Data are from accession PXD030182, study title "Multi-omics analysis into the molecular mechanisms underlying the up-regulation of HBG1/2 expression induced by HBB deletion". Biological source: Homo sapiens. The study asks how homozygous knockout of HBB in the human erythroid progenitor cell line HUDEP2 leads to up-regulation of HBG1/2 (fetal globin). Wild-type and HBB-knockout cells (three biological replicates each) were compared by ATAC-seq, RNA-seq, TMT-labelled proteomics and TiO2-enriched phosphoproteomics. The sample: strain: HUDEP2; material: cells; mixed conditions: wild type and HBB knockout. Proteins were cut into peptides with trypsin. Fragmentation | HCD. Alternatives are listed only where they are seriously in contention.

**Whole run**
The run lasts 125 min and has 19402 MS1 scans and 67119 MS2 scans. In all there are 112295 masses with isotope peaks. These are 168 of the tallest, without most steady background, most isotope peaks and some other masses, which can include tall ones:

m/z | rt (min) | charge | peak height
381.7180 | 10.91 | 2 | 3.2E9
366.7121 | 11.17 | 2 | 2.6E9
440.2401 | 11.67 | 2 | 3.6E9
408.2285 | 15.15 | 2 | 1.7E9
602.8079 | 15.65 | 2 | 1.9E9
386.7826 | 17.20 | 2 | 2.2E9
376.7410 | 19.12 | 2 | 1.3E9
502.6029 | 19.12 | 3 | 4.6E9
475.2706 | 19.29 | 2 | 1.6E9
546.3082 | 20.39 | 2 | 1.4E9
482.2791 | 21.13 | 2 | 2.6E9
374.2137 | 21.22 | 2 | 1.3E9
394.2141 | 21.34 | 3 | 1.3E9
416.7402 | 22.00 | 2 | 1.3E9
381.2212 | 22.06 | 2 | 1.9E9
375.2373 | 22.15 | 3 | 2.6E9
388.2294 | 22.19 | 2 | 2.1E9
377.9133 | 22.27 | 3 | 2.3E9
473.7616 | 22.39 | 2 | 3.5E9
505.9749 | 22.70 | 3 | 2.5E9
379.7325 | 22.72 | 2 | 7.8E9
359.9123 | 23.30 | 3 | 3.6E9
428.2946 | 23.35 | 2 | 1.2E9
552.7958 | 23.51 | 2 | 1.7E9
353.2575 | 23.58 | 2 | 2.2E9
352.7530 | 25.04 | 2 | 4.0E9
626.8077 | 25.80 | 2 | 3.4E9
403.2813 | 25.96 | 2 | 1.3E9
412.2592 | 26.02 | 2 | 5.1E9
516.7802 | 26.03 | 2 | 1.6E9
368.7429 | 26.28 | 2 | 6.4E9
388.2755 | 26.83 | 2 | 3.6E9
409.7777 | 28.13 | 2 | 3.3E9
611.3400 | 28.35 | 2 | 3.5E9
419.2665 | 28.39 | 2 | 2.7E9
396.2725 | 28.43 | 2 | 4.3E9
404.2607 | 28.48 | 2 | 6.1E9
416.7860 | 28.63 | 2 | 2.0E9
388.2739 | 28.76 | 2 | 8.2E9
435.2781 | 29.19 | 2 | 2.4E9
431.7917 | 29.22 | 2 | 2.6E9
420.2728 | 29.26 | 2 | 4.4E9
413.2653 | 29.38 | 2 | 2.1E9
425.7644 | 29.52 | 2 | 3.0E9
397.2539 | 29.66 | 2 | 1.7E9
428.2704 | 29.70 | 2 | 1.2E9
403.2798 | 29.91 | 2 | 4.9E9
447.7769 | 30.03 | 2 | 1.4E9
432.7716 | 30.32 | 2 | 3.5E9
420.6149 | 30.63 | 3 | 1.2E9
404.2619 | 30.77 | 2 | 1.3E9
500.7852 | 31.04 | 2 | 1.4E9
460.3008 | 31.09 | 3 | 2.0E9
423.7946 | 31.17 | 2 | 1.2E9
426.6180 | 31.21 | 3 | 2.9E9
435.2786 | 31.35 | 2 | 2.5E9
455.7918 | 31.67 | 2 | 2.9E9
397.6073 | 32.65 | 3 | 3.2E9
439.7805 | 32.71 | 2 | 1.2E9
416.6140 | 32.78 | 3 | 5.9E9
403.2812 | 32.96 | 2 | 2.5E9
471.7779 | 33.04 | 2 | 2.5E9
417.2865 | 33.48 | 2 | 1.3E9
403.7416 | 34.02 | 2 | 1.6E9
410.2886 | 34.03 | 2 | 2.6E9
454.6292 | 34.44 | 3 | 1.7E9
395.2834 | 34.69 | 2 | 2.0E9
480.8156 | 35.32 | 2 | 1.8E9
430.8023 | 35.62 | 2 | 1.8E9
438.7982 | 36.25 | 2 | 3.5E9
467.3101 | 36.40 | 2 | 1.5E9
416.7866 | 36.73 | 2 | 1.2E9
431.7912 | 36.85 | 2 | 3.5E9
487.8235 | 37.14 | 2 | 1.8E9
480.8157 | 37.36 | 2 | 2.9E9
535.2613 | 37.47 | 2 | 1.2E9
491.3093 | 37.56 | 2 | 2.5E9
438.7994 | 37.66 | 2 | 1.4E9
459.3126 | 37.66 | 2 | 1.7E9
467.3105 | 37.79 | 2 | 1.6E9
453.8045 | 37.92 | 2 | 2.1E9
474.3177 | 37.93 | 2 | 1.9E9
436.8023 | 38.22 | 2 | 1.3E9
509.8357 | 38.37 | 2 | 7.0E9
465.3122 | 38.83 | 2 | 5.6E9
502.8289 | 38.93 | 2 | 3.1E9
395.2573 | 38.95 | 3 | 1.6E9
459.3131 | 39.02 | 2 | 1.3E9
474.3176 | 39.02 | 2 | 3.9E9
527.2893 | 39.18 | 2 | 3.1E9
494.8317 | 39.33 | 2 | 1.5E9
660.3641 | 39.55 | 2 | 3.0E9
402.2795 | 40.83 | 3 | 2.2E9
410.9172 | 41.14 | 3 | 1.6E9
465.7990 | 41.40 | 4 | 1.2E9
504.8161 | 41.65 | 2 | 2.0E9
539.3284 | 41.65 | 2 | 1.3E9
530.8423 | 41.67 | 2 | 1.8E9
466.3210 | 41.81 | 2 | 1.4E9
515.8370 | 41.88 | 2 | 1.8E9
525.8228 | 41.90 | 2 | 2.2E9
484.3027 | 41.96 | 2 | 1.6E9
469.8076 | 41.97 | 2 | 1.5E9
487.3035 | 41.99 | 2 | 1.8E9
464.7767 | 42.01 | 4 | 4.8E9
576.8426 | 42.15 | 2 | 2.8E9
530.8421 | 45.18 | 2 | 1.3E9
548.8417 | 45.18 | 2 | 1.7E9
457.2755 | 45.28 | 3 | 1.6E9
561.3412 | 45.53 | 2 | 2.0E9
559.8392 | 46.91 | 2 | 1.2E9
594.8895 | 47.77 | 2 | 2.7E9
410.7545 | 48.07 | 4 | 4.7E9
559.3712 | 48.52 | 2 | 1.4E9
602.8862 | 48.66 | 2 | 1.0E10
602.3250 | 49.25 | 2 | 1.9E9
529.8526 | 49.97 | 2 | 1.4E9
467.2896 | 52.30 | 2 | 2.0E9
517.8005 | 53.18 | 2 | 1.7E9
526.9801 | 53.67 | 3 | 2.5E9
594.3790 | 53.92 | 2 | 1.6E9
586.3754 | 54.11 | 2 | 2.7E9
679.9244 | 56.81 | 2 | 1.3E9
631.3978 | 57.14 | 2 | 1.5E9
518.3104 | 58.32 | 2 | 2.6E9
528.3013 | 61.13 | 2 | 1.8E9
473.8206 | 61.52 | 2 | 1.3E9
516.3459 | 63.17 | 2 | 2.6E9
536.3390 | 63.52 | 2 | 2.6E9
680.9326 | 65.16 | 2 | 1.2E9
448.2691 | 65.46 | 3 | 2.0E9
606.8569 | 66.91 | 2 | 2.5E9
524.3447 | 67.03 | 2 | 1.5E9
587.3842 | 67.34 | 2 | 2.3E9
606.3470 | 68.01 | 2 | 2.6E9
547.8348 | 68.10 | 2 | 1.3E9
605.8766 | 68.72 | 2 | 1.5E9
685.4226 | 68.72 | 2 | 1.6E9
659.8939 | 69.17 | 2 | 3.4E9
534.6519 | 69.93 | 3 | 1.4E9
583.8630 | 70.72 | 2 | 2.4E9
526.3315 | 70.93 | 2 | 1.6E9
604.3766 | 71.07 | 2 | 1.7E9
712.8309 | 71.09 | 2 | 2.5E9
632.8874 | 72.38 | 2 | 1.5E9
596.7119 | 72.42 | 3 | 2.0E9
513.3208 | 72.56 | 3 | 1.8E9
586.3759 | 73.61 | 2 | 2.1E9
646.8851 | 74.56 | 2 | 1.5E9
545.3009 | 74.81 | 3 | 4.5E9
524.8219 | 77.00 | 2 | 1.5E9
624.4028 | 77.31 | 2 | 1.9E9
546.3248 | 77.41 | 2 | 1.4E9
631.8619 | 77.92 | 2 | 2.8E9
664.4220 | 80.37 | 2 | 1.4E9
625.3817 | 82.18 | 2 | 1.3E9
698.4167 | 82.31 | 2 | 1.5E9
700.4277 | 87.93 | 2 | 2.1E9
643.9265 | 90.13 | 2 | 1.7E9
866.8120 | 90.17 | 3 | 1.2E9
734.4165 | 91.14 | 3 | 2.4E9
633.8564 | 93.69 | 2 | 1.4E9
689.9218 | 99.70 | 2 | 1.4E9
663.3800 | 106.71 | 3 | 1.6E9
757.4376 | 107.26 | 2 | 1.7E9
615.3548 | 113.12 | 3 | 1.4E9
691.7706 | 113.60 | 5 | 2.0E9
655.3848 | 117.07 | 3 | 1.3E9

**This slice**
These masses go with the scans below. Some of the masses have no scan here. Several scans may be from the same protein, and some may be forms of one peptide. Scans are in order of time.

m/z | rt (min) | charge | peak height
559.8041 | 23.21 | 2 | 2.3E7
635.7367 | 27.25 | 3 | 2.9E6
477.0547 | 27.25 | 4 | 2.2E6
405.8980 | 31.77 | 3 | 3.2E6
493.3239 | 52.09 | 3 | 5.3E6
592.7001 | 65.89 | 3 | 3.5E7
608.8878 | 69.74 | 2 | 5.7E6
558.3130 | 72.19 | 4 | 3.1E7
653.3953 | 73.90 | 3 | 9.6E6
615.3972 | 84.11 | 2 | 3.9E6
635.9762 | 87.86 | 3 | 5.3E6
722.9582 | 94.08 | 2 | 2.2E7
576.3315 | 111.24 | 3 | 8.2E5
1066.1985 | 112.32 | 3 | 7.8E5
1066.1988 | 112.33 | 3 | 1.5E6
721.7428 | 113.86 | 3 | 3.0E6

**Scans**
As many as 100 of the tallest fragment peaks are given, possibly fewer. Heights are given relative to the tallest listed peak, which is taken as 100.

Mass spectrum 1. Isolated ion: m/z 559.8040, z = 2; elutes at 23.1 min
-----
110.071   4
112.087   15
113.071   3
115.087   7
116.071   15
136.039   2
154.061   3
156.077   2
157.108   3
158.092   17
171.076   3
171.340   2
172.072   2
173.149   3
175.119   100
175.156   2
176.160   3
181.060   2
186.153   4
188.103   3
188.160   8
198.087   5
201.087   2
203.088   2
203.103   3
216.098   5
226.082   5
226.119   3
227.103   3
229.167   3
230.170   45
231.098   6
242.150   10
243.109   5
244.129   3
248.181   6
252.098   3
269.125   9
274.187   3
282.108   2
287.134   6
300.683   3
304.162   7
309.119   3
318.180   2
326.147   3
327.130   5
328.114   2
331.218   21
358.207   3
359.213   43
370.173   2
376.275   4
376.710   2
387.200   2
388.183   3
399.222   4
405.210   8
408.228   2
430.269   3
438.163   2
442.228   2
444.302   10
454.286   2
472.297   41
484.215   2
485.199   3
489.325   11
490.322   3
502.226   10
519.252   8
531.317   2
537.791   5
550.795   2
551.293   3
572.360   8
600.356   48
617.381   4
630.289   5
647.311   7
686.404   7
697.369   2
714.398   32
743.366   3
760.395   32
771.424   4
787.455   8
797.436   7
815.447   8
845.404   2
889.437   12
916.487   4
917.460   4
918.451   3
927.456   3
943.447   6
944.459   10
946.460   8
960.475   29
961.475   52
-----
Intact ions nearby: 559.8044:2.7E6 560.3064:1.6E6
Ion assignments: y(1) +R = 175.119, y(2) +E = 304.162, y(3) +T = 405.210, y(4) +N = 519.252, y(5) +Q = 647.311, y(6) +L = 760.395, b(1) +(+229.16)-E = 359.213, b(2) +L = 472.297, b(3) +Q = 600.356, b(4) +N = 714.398, b(5) +T = 815.447, y(1)-H2O = 157.108, y(1)-NH3 = 158.092, y(2)-NH3 = 287.134, y(3)-H2O = 387.200, y(3)-NH3 = 388.183, y(4)-NH3 = 502.226, y(5)-NH3 = 630.289, y(6)-NH3 = 743.366, b(2)-H2O = 454.286, b(4)-NH3 = 697.369, b(5)-H2O = 797.436, b(6)-NH3 = 927.456, a(1) = 331.218, a(2) = 444.302, a(3) = 572.360, a(4) = 686.404, a(5) = 787.455, precursor-H2O^2 = 550.795, precursor-NH3^2 = 551.293, int NT-CO = 188.103, int NT-H2O = 198.087, int TE-CO = 203.103, int NT = 216.098, int TE = 231.098, int LQ = 242.150, int QN = 243.109, imm. R-NH3 = 112.087, whole tag = 230.170
Proposed sequence: (+229.16)-ELQNTER (0.99)
Source protein: Regulator of nonsense transcripts 2 (UPF2, Q9HAU5)

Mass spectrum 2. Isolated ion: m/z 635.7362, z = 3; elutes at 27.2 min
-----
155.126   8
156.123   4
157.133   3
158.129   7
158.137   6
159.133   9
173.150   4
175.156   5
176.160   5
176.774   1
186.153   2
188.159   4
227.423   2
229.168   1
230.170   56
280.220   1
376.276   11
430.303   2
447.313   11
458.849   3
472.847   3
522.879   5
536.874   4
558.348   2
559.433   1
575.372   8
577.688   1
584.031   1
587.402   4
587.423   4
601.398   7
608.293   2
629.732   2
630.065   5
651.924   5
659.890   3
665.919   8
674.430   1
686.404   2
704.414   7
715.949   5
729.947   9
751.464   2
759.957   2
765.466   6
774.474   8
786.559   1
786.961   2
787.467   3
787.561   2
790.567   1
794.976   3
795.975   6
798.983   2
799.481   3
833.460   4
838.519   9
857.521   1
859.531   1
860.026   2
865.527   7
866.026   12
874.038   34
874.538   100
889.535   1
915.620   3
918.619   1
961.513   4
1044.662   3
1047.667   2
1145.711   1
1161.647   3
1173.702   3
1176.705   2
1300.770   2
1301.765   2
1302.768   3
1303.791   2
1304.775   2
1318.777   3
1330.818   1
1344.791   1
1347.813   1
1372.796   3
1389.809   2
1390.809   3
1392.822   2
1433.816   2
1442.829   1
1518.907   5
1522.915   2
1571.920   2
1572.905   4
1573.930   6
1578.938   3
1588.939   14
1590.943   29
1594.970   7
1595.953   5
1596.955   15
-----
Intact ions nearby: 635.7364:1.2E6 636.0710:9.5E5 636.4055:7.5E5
Ion assignments: y(1) +K(+229.16) = 376.276, y(2) +A = 447.313, y(3) +Q = 575.372, y(4) +E = 704.414, y(5) +E = 833.460, y(6) +Q = 961.513, y(7) +K(+229.16) = 1318.777, y(7)^2 = 659.890, b(1) +(+229.16)-K(+229.16) = 587.423, b(2)^2 +K(+229.16) = 472.847, b(3)^2 +Q = 536.874, b(4)^2 +E = 601.398, b(5)^2 +E = 665.919, b(6)^2 +Q = 729.947, b(7)^2 +A = 765.466, y(3)-NH3 = 558.348, y(4)-H2O = 686.404, y(7)-H2O = 1300.770, a(1) = 559.433, precursor-H2O^3 = 629.732, precursor-NH3^3 = 630.065, whole tag = 230.170, y(7)-H2O M+1 = 1301.765
Proposed sequence: (+229.16)-K(+229.16)K(+229.16)QEEQAK(+229.16) (0.99)
Source protein: Regulator of nonsense transcripts 2 (UPF2, Q9HAU5)

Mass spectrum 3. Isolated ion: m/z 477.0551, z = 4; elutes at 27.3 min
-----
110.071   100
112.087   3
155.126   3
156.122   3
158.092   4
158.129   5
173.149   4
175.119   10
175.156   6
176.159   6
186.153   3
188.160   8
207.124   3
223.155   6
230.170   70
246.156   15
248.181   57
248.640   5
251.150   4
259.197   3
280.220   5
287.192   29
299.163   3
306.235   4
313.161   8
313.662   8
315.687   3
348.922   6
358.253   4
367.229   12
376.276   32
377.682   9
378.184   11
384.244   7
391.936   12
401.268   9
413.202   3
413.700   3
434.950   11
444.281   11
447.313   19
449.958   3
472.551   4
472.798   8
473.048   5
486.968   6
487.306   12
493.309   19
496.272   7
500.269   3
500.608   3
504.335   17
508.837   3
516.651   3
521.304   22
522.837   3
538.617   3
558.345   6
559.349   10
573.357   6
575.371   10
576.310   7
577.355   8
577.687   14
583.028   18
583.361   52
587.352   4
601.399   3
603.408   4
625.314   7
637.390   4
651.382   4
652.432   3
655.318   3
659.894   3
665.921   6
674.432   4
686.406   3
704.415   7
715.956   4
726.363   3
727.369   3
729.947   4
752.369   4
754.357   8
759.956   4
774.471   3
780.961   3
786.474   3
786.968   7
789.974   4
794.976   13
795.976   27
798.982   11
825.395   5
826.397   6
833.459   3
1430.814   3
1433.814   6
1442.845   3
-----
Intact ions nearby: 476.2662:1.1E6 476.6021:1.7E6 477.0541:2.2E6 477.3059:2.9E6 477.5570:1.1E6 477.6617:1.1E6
Same neutral mass as scan 2, in a different charge state and at about the same time. Recurring here: scan 2's b(5)^2, b(6)^2, y(1), y(2), y(3), y(4), y(5) and y(7)^2.
Ion assignments: y(1) +K(+229.16) = 376.276, y(2) +A = 447.313, y(3) +Q = 575.371, y(4) +E = 704.415, y(5) +E = 833.459, y(7)^2 +K(+229.16)Q = 659.894, b(3)^3 +(+229.16)-K(+229.16)K(+229.16)Q = 358.253, b(4)^2 +E = 601.399, b(4)^3 = 401.268, b(5)^2 +E = 665.921, b(5)^3 = 444.281, b(6)^2 +Q = 729.947, b(6)^3 = 486.968, y(3)-NH3 = 558.345, y(4)-H2O = 686.406, y(7)-NH3^2 = 651.382, precursor-H2O^4 = 472.551, precursor-NH3^4 = 472.798, whole tag = 230.170, precursor-NH3^4 M+1 = 473.048
Proposed sequence: (+229.16)-K(+229.16)K(+229.16)QEEQAK(+229.16) (0.90)
Source protein: Regulator of nonsense transcripts 2 (UPF2, Q9HAU5)

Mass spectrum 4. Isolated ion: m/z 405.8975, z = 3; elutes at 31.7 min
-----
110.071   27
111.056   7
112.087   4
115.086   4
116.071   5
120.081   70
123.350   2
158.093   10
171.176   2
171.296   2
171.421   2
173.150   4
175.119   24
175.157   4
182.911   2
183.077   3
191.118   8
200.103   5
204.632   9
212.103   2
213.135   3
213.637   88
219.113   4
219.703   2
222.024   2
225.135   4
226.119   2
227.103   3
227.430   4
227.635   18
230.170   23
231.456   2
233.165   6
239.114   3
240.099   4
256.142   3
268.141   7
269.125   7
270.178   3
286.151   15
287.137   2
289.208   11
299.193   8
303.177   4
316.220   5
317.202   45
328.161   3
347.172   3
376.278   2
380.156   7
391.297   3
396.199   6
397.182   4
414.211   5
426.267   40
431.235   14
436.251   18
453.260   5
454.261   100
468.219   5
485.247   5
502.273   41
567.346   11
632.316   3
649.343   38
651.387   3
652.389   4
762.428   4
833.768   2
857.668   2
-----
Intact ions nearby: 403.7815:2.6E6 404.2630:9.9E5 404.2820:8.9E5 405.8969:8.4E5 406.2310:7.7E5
Ion assignments: y(1) +R = 175.119, y(2) +Q = 303.177, y(3) +Q = 431.235, y(4) +A = 502.273, y(5) +F = 649.343, y(6) +L = 762.428, b(1) +(+229.16)-S = 317.202, b(2) +H = 454.261, b(2)^2 = 227.635, b(3) +L = 567.346, y(1)-NH3 = 158.093, y(2)-NH3 = 286.151, y(3)-NH3 = 414.211, y(4)-NH3 = 485.247, y(5)-NH3 = 632.316, b(2)-H2O = 436.251, a(1) = 289.208, a(2) = 426.267, int FA-CO = 191.118, int AQ = 200.103, int FA = 219.113, int AQQ = 328.161, int FAQ = 347.172, imm. H = 110.071, imm. R-NH3 = 112.087, imm. F = 120.081, whole tag = 230.170
Proposed sequence: (+229.16)-SHLFAQQR (0.99)
Source protein: Zinc finger protein 175 (ZNF175, Q9Y473)

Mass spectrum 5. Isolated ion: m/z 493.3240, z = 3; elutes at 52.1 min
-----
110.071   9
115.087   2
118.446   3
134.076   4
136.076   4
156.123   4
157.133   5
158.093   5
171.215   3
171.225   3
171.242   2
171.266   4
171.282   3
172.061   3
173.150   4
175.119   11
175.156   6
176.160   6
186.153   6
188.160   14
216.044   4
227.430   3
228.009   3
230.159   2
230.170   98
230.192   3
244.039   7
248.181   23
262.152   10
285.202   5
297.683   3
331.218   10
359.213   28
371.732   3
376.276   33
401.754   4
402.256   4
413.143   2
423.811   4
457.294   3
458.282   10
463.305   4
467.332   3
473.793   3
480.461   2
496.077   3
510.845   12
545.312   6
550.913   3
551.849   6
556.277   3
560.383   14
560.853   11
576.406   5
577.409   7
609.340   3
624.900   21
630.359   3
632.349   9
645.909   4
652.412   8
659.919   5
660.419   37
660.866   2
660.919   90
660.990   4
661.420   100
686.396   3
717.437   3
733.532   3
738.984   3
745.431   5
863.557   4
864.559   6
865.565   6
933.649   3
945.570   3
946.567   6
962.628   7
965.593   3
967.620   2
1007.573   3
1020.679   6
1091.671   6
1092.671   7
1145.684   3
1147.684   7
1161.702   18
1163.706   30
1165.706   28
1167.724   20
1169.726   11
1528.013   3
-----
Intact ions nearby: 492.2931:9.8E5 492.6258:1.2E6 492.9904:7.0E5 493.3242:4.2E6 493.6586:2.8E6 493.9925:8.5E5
Ion assignments: y(1) +K(+229.16) = 376.276, y(2) +K(+229.16) = 733.532, y(3)^2 +L = 423.811, y(4) +S = 933.649, y(4)^2 = 467.332, y(5) +S = 1020.679, y(5)^2 = 510.845, b(2) +(+229.16)-LD = 458.282, b(3) +S = 545.312, b(4) +S = 632.349, b(5) +L = 745.431, b(6)^2 +K(+229.16) = 551.849, a(5) = 717.437, whole tag = 230.170
Proposed sequence: (+229.16)-LDSSLK(+229.16)K(+229.16) (0.90)
Source protein: Regulator of nonsense transcripts 2 (UPF2, Q9HAU5)

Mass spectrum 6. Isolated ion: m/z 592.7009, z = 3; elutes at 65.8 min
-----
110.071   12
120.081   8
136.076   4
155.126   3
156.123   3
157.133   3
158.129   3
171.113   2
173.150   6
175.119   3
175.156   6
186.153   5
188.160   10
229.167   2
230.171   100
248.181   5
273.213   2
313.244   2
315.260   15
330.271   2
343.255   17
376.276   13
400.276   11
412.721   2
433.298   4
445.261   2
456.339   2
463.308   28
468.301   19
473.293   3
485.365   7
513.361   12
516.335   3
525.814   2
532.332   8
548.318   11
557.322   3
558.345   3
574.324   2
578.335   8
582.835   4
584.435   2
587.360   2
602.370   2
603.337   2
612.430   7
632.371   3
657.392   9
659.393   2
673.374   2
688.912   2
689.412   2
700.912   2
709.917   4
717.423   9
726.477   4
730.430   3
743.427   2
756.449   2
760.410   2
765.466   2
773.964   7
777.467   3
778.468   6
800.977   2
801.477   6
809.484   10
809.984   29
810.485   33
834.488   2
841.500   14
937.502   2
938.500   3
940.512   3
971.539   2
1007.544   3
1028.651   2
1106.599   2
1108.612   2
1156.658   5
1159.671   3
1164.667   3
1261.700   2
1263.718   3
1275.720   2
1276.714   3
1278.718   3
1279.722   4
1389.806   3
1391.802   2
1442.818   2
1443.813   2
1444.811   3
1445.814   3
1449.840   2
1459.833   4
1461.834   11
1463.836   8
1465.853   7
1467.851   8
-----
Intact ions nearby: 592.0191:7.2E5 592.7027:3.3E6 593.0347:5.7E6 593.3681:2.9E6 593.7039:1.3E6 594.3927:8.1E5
Ion assignments: y(1) +K(+229.16) = 376.276, y(2) +S = 463.308, y(3) +D = 578.335, y(4)^2 +K(+229.16) = 468.301, y(5)^2 +D = 525.814, y(6) +N = 1164.667, y(6)^2 = 582.835, y(7)^2 +V = 632.371, y(8)^2 +L = 688.912, y(9)^2 +G = 717.423, b(1) +(+229.16)-L = 343.255, b(2) +G = 400.276, b(3) +L = 513.361, b(4) +V = 612.430, b(5) +N = 726.477, b(6) +D = 841.500, b(8)^2 +K(+229.16)D = 657.392, b(9)^2 +S = 700.912, y(6)-NH3^2 = 574.324, a(1) = 315.260, a(3) = 485.365, a(4) = 584.435, whole tag = 230.171, y(8)^2 M+1 = 689.412
Proposed sequence: (+229.16)-LGLVNDK(+229.16)DSK(+229.16) (0.99)
Source protein: Regulator of nonsense transcripts 2 (UPF2, Q9HAU5)

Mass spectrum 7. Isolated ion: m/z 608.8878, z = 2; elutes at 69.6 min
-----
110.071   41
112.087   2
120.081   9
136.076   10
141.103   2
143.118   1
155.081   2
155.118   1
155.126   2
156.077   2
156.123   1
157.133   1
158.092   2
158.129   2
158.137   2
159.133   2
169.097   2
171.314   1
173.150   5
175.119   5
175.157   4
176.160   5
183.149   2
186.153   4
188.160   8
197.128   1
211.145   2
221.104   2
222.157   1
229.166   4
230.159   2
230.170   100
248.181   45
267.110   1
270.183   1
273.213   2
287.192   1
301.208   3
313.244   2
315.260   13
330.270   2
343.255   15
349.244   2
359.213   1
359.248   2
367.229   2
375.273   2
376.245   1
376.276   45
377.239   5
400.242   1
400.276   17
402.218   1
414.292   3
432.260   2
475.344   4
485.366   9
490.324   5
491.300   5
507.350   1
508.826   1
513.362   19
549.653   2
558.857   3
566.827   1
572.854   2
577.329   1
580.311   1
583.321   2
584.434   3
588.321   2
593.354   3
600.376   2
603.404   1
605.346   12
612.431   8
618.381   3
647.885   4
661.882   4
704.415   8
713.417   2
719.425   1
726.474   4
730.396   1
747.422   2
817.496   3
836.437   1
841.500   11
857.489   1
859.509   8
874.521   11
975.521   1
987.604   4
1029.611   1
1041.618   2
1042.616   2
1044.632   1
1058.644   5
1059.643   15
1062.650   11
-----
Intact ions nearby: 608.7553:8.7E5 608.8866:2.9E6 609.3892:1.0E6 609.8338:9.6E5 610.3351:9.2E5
Relative to scan 6, this peptide measures about 559.32 Da lighter. The peaks in common include that scan's b(1), b(2), b(3), b(4), b(5), b(6) and y(1). Moved by the same mass: scan 6's y(6) to 605.346 (y(3) here).
Ion assignments: y(1) +K(+229.16) = 376.276, y(2) +D = 491.300, y(3) +N = 605.346, y(4) +V = 704.415, y(5) +L = 817.496, y(6) +G = 874.521, b(1) +(+229.16)-L = 343.255, b(2) +G = 400.276, b(3) +L = 513.362, b(4) +V = 612.431, b(5) +N = 726.474, b(6) +D = 841.500, y(1)-NH3 = 359.248, y(3)-NH3 = 588.321, y(6)-NH3 = 857.489, a(1) = 315.260, a(3) = 485.366, a(4) = 584.434, precursor-NH3^2 = 600.376, int GLV = 270.183, whole tag = 230.170
Proposed sequence: (+229.16)-LGLVNDK(+229.16) (0.99)
Source protein: Regulator of nonsense transcripts 2 (UPF2, Q9HAU5)

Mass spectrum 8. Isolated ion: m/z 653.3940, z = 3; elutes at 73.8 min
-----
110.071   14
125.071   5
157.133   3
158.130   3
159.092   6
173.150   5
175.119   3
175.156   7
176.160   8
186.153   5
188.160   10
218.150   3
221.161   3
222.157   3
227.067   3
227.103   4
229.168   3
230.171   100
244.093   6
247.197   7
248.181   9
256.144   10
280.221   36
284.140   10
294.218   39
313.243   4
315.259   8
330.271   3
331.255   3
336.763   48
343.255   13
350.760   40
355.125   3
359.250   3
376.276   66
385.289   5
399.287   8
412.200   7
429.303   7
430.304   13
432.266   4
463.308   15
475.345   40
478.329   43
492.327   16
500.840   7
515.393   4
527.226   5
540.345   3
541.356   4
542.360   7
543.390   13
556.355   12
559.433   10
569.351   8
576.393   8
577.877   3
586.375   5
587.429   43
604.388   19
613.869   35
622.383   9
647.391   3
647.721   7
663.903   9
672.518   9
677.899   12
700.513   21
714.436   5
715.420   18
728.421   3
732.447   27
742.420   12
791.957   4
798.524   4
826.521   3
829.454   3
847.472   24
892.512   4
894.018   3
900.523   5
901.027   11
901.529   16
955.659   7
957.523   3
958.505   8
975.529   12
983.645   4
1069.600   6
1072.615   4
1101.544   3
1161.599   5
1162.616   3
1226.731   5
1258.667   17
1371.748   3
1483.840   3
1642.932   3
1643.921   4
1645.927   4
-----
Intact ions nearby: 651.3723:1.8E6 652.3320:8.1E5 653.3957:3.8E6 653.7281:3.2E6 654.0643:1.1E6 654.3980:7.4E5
Ion assignments: y(1) +K(+229.16) = 376.276, y(2) +V = 475.345, y(3) +E = 604.388, y(4) +Q = 732.447, y(5) +D = 847.472, y(6) +Q = 975.529, y(8) +PW = 1258.667, y(9) +L = 1371.748, b(1) +(+229.16)-K(+229.16) = 587.429, b(1)^2 = 294.218, b(2) +L = 700.513, b(2)^2 = 350.760, b(3)^2 +P = 399.287, b(4) +W = 983.645, b(4)^2 = 492.327, b(5)^2 +Q = 556.355, b(6) +D = 1226.731, b(6)^2 = 613.869, b(7)^2 +Q = 677.899, b(8) +E = 1483.840, b(8)^2 = 742.420, b(9)^2 +V = 791.957, y(1)-NH3 = 359.250, y(3)-H2O = 586.375, y(4)-H2O = 714.436, y(4)-NH3 = 715.420, y(6)-H2O = 957.523, y(6)-NH3 = 958.505, a(1) = 559.433, a(2) = 672.518, precursor-H2O^3 = 647.391, precursor-NH3^3 = 647.721, int QD = 244.093, int PW-CO = 256.144, int PW = 284.140, int PWQ = 412.200, int PWQD = 527.226, imm. W = 159.092, whole tag = 230.171
Proposed sequence: (+229.16)-K(+229.16)LPWQDQEVK(+229.16) (0.99)
Source protein: Regulator of nonsense transcripts 2 (UPF2, Q9HAU5)

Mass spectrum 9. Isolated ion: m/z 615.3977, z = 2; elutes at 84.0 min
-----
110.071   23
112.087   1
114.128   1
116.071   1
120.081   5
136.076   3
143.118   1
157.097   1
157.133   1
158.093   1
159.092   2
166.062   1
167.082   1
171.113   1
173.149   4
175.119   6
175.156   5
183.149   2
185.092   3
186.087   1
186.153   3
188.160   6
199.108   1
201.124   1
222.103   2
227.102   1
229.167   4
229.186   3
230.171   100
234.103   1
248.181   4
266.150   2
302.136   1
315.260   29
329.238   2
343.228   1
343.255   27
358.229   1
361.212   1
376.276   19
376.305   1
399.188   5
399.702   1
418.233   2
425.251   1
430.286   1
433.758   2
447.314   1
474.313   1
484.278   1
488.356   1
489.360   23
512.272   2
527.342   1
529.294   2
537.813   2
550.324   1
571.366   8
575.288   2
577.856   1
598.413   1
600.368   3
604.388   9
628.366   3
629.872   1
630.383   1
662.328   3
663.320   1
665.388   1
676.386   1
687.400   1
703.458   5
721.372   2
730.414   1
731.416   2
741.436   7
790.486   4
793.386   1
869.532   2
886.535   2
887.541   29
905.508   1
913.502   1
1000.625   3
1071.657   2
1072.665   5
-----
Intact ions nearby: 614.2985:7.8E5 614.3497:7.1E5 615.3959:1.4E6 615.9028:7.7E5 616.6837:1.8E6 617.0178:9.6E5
Ion assignments: y(1) +K(+229.16) = 376.276, y(2) +L = 489.360, y(3) +D = 604.388, y(4) +V = 703.458, y(5) +S = 790.486, y(6) +P = 887.541, b(1) +(+229.16)-L = 343.255, b(3) +PS = 527.342, b(5) +VD = 741.436, y(4)-H2O^2 = 343.228, y(6)-H2O = 869.532, a(1) = 315.260, int SVD = 302.136, int PSVD = 399.188, int PSVDL = 512.272, whole tag = 230.171
Proposed sequence: (+229.16)-LPSVDLK(+229.16) (0.99)
Source protein: Sodium-dependent phosphate transporter 1 (SLC20A1, Q8WUM9)

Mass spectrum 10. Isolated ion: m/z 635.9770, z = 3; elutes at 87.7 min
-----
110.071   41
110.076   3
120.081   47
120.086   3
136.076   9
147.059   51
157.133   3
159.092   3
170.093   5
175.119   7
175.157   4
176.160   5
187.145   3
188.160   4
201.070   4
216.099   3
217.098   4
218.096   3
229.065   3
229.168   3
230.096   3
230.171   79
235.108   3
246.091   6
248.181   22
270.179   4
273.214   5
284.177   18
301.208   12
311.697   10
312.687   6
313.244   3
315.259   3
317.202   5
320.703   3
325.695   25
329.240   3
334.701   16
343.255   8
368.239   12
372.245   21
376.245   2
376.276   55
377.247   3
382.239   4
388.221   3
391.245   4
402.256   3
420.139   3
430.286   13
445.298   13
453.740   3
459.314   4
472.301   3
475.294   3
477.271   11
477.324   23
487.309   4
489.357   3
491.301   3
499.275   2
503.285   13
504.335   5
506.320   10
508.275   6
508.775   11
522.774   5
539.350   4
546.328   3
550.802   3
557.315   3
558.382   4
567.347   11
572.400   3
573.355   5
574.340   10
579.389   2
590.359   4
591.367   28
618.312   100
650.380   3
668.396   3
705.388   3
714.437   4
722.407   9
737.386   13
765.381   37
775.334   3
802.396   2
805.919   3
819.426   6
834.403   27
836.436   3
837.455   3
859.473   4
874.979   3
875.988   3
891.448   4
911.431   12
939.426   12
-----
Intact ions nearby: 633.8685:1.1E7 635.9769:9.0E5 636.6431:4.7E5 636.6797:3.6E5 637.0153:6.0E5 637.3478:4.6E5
Ion assignments: y(1) +K[+229.1629] = 376.276, y(2) +T = 477.324, y(3) +N = 591.367, y(4) +M = 722.407, b(1) +[+229.1629]-A = 301.208, b(2) +A = 372.245, b(3) +M = 503.285, b(4) +D = 618.312, b(5) +F = 765.381, b(6) +C[+71.0371] = 939.426, y(2)-H2O = 459.314, y(3)-H2O = 573.355, y(3)-NH3 = 574.340, y(4)-NH3 = 705.388, y(5)-NH3 = 819.426, a(1) = 273.214, a(3) = 475.294, a(5) = 737.386, a(6) = 911.431, int C[+71.0371]MN = 420.139, imm. F = 120.081, whole tag = 230.171
Proposed sequence: [+229.1629]-AAMDFC[+71.0371]MNMNTK[+229.1629] (0.90)
Source protein: Regulator of nonsense transcripts 2 (UPF2, Q9HAU5)

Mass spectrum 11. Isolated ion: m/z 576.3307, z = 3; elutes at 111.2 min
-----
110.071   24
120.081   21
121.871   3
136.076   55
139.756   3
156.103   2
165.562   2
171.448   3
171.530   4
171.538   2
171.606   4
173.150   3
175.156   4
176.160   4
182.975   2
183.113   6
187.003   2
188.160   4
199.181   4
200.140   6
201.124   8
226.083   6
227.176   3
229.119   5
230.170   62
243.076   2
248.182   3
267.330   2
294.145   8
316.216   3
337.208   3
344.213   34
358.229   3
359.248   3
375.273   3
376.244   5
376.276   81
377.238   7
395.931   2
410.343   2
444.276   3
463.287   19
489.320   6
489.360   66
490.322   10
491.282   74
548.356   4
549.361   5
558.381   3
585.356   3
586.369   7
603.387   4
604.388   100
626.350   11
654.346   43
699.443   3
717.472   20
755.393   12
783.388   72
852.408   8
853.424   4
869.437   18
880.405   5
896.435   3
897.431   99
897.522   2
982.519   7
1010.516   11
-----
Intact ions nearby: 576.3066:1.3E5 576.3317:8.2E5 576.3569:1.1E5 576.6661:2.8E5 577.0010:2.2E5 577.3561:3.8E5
Ion assignments: y(1) +K(+229.16) = 376.276, y(2) +L = 489.360, y(3) +D = 604.388, y(4) +I = 717.472, b(1) +(+229.16)-N = 344.213, b(2) +F = 491.282, b(3) +Y = 654.346, b(4) +E = 783.388, b(5) +N = 897.431, b(6) +L = 1010.516, y(1)-NH3 = 359.248, b(5)-NH3 = 880.405, a(1) = 316.216, a(2) = 463.287, a(3) = 626.350, a(4) = 755.393, a(5) = 869.437, a(6) = 982.519, int LI-CO = 199.181, int ID-CO = 201.124, int LI = 227.176, int ID = 229.119, imm. F = 120.081, imm. Y = 136.076, whole tag = 230.170
Proposed sequence: (+229.16)-NFYENLIDLK(+229.16) (0.99)
Source protein: Regulator of nonsense transcripts 2 (UPF2, Q9HAU5)

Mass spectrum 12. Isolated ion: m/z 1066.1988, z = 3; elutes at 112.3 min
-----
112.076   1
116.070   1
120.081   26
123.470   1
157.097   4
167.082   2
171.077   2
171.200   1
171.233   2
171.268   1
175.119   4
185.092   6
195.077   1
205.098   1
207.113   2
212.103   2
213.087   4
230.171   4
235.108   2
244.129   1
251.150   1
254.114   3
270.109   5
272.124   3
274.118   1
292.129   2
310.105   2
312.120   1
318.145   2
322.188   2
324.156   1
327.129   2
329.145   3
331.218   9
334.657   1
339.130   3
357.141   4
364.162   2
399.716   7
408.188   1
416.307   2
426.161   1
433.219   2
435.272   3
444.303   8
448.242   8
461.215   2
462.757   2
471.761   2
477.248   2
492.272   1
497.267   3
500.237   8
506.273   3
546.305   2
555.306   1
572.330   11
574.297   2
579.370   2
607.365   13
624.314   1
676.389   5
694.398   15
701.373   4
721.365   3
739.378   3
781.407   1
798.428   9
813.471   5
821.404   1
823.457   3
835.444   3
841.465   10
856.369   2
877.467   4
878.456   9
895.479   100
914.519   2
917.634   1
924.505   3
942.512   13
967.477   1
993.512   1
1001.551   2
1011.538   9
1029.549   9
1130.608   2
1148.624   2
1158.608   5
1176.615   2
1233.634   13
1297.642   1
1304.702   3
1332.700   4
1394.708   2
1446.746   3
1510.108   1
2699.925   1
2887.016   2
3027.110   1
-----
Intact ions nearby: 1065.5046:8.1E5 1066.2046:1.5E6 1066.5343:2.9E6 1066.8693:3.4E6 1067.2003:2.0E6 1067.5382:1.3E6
Ion assignments: y(1) +R = 175.119, y(2) +F = 322.188, y(3) +L = 435.272, y(4) +H = 572.330, y(5) +E = 701.373, y(6) +P = 798.428, y(6)^2 = 399.716, y(7) +P = 895.479, y(7)^2 = 448.242, y(12) = 1394.708, b(1) +(+229.16)-T = 331.218, b(2) +L = 444.303, b(3) +Y = 607.365, b(4) +S = 694.398, b(5) +F = 841.465, b(6) +T = 942.512, b(7) +S = 1029.549, b(8) +F = 1176.615, b(9) +G = 1233.634, b(10) +V = 1332.700, b(11) +N = 1446.746, y(4)-NH3 = 555.306, y(6)-NH3 = 781.407, y(7)-H2O = 877.467, y(7)-NH3 = 878.456, b(4)-H2O = 676.389, b(5)-H2O = 823.457, b(6)-H2O = 924.505, b(7)-H2O = 1011.538, b(8)-H2O = 1158.608, a(2) = 416.307, a(3) = 579.370, a(5) = 813.471, a(6) = 914.519, a(7) = 1001.551, a(8) = 1148.624, a(10) = 1304.702, int GV = 157.097, int SP-H2O = 167.082, int SP = 185.092, int FG = 205.098, int SF-CO = 207.113, int NP = 212.103, int PD = 213.087, int SF = 235.108, int HL = 251.150, int SPS-H2O = 254.114, int PDG = 270.109, int SPS = 272.124, int SFG-H2O = 274.118, int SFG = 292.129, int PPE = 324.156, int NPD = 327.129, int GSPS = 329.145, int PDGS = 357.141, int PEH = 364.162, int PPEH = 461.215, int PEHL = 477.248, int PSSLD = 500.237, int PPEHL = 574.297, int PEHLF = 624.314, int PPEHLF = 721.365, imm. F = 120.081, whole tag = 230.171
Proposed sequence: (+229.16)-TLYSFTSFGVNPDGSPSSLDPPEHLFR (0.99)
Source protein: Regulator of nonsense transcripts 2 (UPF2, Q9HAU5)

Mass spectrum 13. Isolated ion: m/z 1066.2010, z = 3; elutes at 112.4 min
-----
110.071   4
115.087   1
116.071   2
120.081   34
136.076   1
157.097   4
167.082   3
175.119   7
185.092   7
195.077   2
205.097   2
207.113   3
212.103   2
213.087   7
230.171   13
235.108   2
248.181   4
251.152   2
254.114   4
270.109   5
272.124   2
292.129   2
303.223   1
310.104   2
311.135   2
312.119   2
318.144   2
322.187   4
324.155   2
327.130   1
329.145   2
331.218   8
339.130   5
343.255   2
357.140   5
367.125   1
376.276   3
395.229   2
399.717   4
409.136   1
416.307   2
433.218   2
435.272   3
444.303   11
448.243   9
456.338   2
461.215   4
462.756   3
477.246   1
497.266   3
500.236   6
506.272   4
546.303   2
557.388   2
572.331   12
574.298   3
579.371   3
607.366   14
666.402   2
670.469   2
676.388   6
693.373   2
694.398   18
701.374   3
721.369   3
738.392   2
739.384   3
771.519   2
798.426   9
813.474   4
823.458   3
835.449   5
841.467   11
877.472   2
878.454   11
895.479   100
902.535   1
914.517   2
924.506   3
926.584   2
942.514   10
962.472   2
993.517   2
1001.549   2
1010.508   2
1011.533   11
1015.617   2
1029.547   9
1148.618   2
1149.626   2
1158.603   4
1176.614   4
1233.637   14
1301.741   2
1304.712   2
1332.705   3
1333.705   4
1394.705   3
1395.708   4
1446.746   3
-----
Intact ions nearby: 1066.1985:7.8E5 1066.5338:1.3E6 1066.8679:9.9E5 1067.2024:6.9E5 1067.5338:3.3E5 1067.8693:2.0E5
Same precursor as scan 12 and at about the same time. Recurring here: scan 12's y(3), y(4), y(5), y(6), y(6)^2, y(7), y(7)^2 and y(12).
Ion assignments: y(1) +R = 175.119, y(2) +F = 322.187, y(3) +L = 435.272, y(4) +H = 572.331, y(5) +E = 701.374, y(6) +P = 798.426, y(6)^2 = 399.717, y(7) +P = 895.479, y(7)^2 = 448.243, y(8) +D = 1010.508, y(12) = 1394.705, b(1) +(+229.16)-T = 331.218, b(2) +L = 444.303, b(3) +Y = 607.366, b(4) +S = 694.398, b(5) +F = 841.467, b(6) +T = 942.514, b(7) +S = 1029.547, b(8) +F = 1176.614, b(9) +G = 1233.637, b(10) +V = 1332.705, b(11) +N = 1446.746, y(7)-H2O = 877.472, y(7)-NH3 = 878.454, b(4)-H2O = 676.388, b(5)-H2O = 823.458, b(6)-H2O = 924.506, b(7)-H2O = 1011.533, b(8)-H2O = 1158.603, a(1) = 303.223, a(2) = 416.307, a(3) = 579.371, a(4) = 666.402, a(5) = 813.474, a(6) = 914.517, a(7) = 1001.549, a(8) = 1148.618, a(10) = 1304.712, int GV = 157.097, int SP-H2O = 167.082, int SP = 185.092, int FG = 205.097, int SF-CO = 207.113, int NP = 212.103, int PD = 213.087, int SF = 235.108, int HL = 251.152, int SPS-H2O = 254.114, int PDG = 270.109, int SPS = 272.124, int SFG = 292.129, int PPE = 324.155, int NPD = 327.130, int GSPS = 329.145, int PDGS = 357.140, int PPEH = 461.215, int PEHL = 477.246, int PSSLD = 500.236, int PPEHL = 574.298, int PPEHLF = 721.369, imm. H = 110.071, imm. F = 120.081, imm. Y = 136.076, whole tag = 230.171, a(8) M+1 = 1149.626, b(10) M+1 = 1333.705, y(12) M+1 = 1395.708
Proposed sequence: (+229.16)-TLYSFTSFGVNPDGSPSSLDPPEHLFR (0.99)
Source protein: Regulator of nonsense transcripts 2 (UPF2, Q9HAU5)

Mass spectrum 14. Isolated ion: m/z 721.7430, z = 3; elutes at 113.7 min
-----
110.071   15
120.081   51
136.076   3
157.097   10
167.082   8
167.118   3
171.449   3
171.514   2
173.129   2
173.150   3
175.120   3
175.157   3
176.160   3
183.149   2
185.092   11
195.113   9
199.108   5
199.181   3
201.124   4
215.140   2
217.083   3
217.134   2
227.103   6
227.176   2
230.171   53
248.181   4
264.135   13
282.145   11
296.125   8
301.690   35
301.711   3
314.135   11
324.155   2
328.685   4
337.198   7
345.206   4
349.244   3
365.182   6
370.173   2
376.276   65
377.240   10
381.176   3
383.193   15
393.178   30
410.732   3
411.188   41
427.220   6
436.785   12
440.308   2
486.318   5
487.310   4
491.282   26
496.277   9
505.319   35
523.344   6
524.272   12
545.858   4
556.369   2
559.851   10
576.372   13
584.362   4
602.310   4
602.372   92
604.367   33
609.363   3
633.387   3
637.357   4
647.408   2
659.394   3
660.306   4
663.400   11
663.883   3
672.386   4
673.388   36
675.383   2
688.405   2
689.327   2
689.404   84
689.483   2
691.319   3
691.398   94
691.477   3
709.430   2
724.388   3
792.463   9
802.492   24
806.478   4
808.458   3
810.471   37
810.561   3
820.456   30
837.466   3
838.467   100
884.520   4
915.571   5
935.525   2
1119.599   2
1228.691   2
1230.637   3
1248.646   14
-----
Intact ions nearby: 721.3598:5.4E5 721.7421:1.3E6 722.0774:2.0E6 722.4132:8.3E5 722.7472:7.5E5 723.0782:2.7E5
Ion assignments: y(1) +K(+229.16) = 376.276, y(2) +E = 505.319, y(3) +P = 602.372, y(3)^2 = 301.690, y(4) +S = 689.404, y(4)^2 = 345.206, y(5) +I = 802.492, y(6) +I = 915.571, y(9) +PSE = 1228.691, b(1) +(+229.16)-F = 377.240, b(2) +N = 491.282, b(3) +L = 604.367, b(4) +S = 691.398, b(5) +F = 838.467, b(6) +P = 935.525, b(8) +PS = 1119.599, b(9) +E = 1248.646, y(2)-H2O = 487.310, y(3)-H2O = 584.362, b(4)-H2O = 673.388, b(5)-H2O = 820.456, b(9)-H2O = 1230.637, a(1) = 349.244, a(3) = 576.372, a(4) = 663.400, a(5) = 810.471, int PS-CO = 157.097, int PS-H2O = 167.082, int PP-CO = 167.118, int LS-CO = 173.129, int PS = 185.092, int PP = 195.113, int PE-CO = 199.108, int II-CO = 199.181, int LS = 201.124, int SE = 217.083, int PE = 227.103, int II = 227.176, int PPS-H2O = 264.135, int PPS = 282.145, int PSE-H2O = 296.125, int PSE = 314.135, int PPSE = 411.188, int PSEI = 427.220, int PPSEI = 524.272, int PPSEII = 637.357, imm. F = 120.081, whole tag = 230.171
Proposed sequence: (+229.16)-FNLSFPPSEIISPEK(+229.16) (0.99)
Source protein: Regulator of nonsense transcripts 2 (UPF2, Q9HAU5)

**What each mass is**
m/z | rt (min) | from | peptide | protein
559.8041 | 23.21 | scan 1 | (+229.16)-ELQNTER | UPF2
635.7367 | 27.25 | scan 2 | (+229.16)-K(+229.16)K(+229.16)QEEQAK(+229.16) | UPF2
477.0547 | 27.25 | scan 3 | (+229.16)-K(+229.16)K(+229.16)QEEQAK(+229.16) | UPF2
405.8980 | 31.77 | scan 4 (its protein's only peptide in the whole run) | (+229.16)-SHLFAQQR | ZNF175 (rests on one peptide)
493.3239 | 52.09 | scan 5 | (+229.16)-LDSSLK(+229.16)K(+229.16) | UPF2
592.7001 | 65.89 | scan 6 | (+229.16)-LGLVNDK(+229.16)DSK(+229.16) | UPF2
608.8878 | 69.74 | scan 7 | (+229.16)-LGLVNDK(+229.16) | UPF2
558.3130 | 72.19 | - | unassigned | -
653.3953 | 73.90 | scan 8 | (+229.16)-K(+229.16)LPWQDQEVK(+229.16) | UPF2
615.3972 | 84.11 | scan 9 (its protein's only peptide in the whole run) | (+229.16)-LPSVDLK(+229.16) | SLC20A1 (rests on one peptide)
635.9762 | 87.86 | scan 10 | [+229.1629]-AAMDFC[+71.0371]MNMNTK[+229.1629] | UPF2
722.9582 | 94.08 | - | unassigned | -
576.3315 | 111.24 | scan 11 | (+229.16)-NFYENLIDLK(+229.16) | UPF2
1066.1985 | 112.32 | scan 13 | (+229.16)-TLYSFTSFGVNPDGSPSSLDPPEHLFR | UPF2
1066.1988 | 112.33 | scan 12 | (+229.16)-TLYSFTSFGVNPDGSPSSLDPPEHLFR | UPF2
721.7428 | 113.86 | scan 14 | (+229.16)-FNLSFPPSEIISPEK(+229.16) | UPF2

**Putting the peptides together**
- Scans 1, 2, 3, 5, 6, 7, 8, 10, 11, 12, 13 and 14: 10 peptides of Regulator of nonsense transcripts 2 (UPF2, Q9HAU5). These scans cover residues 103-110, 164-170, 334-348, 373-379, 466-475, 587-598, 797-806, 892-918 and 1011-1020 of its 1272 residues.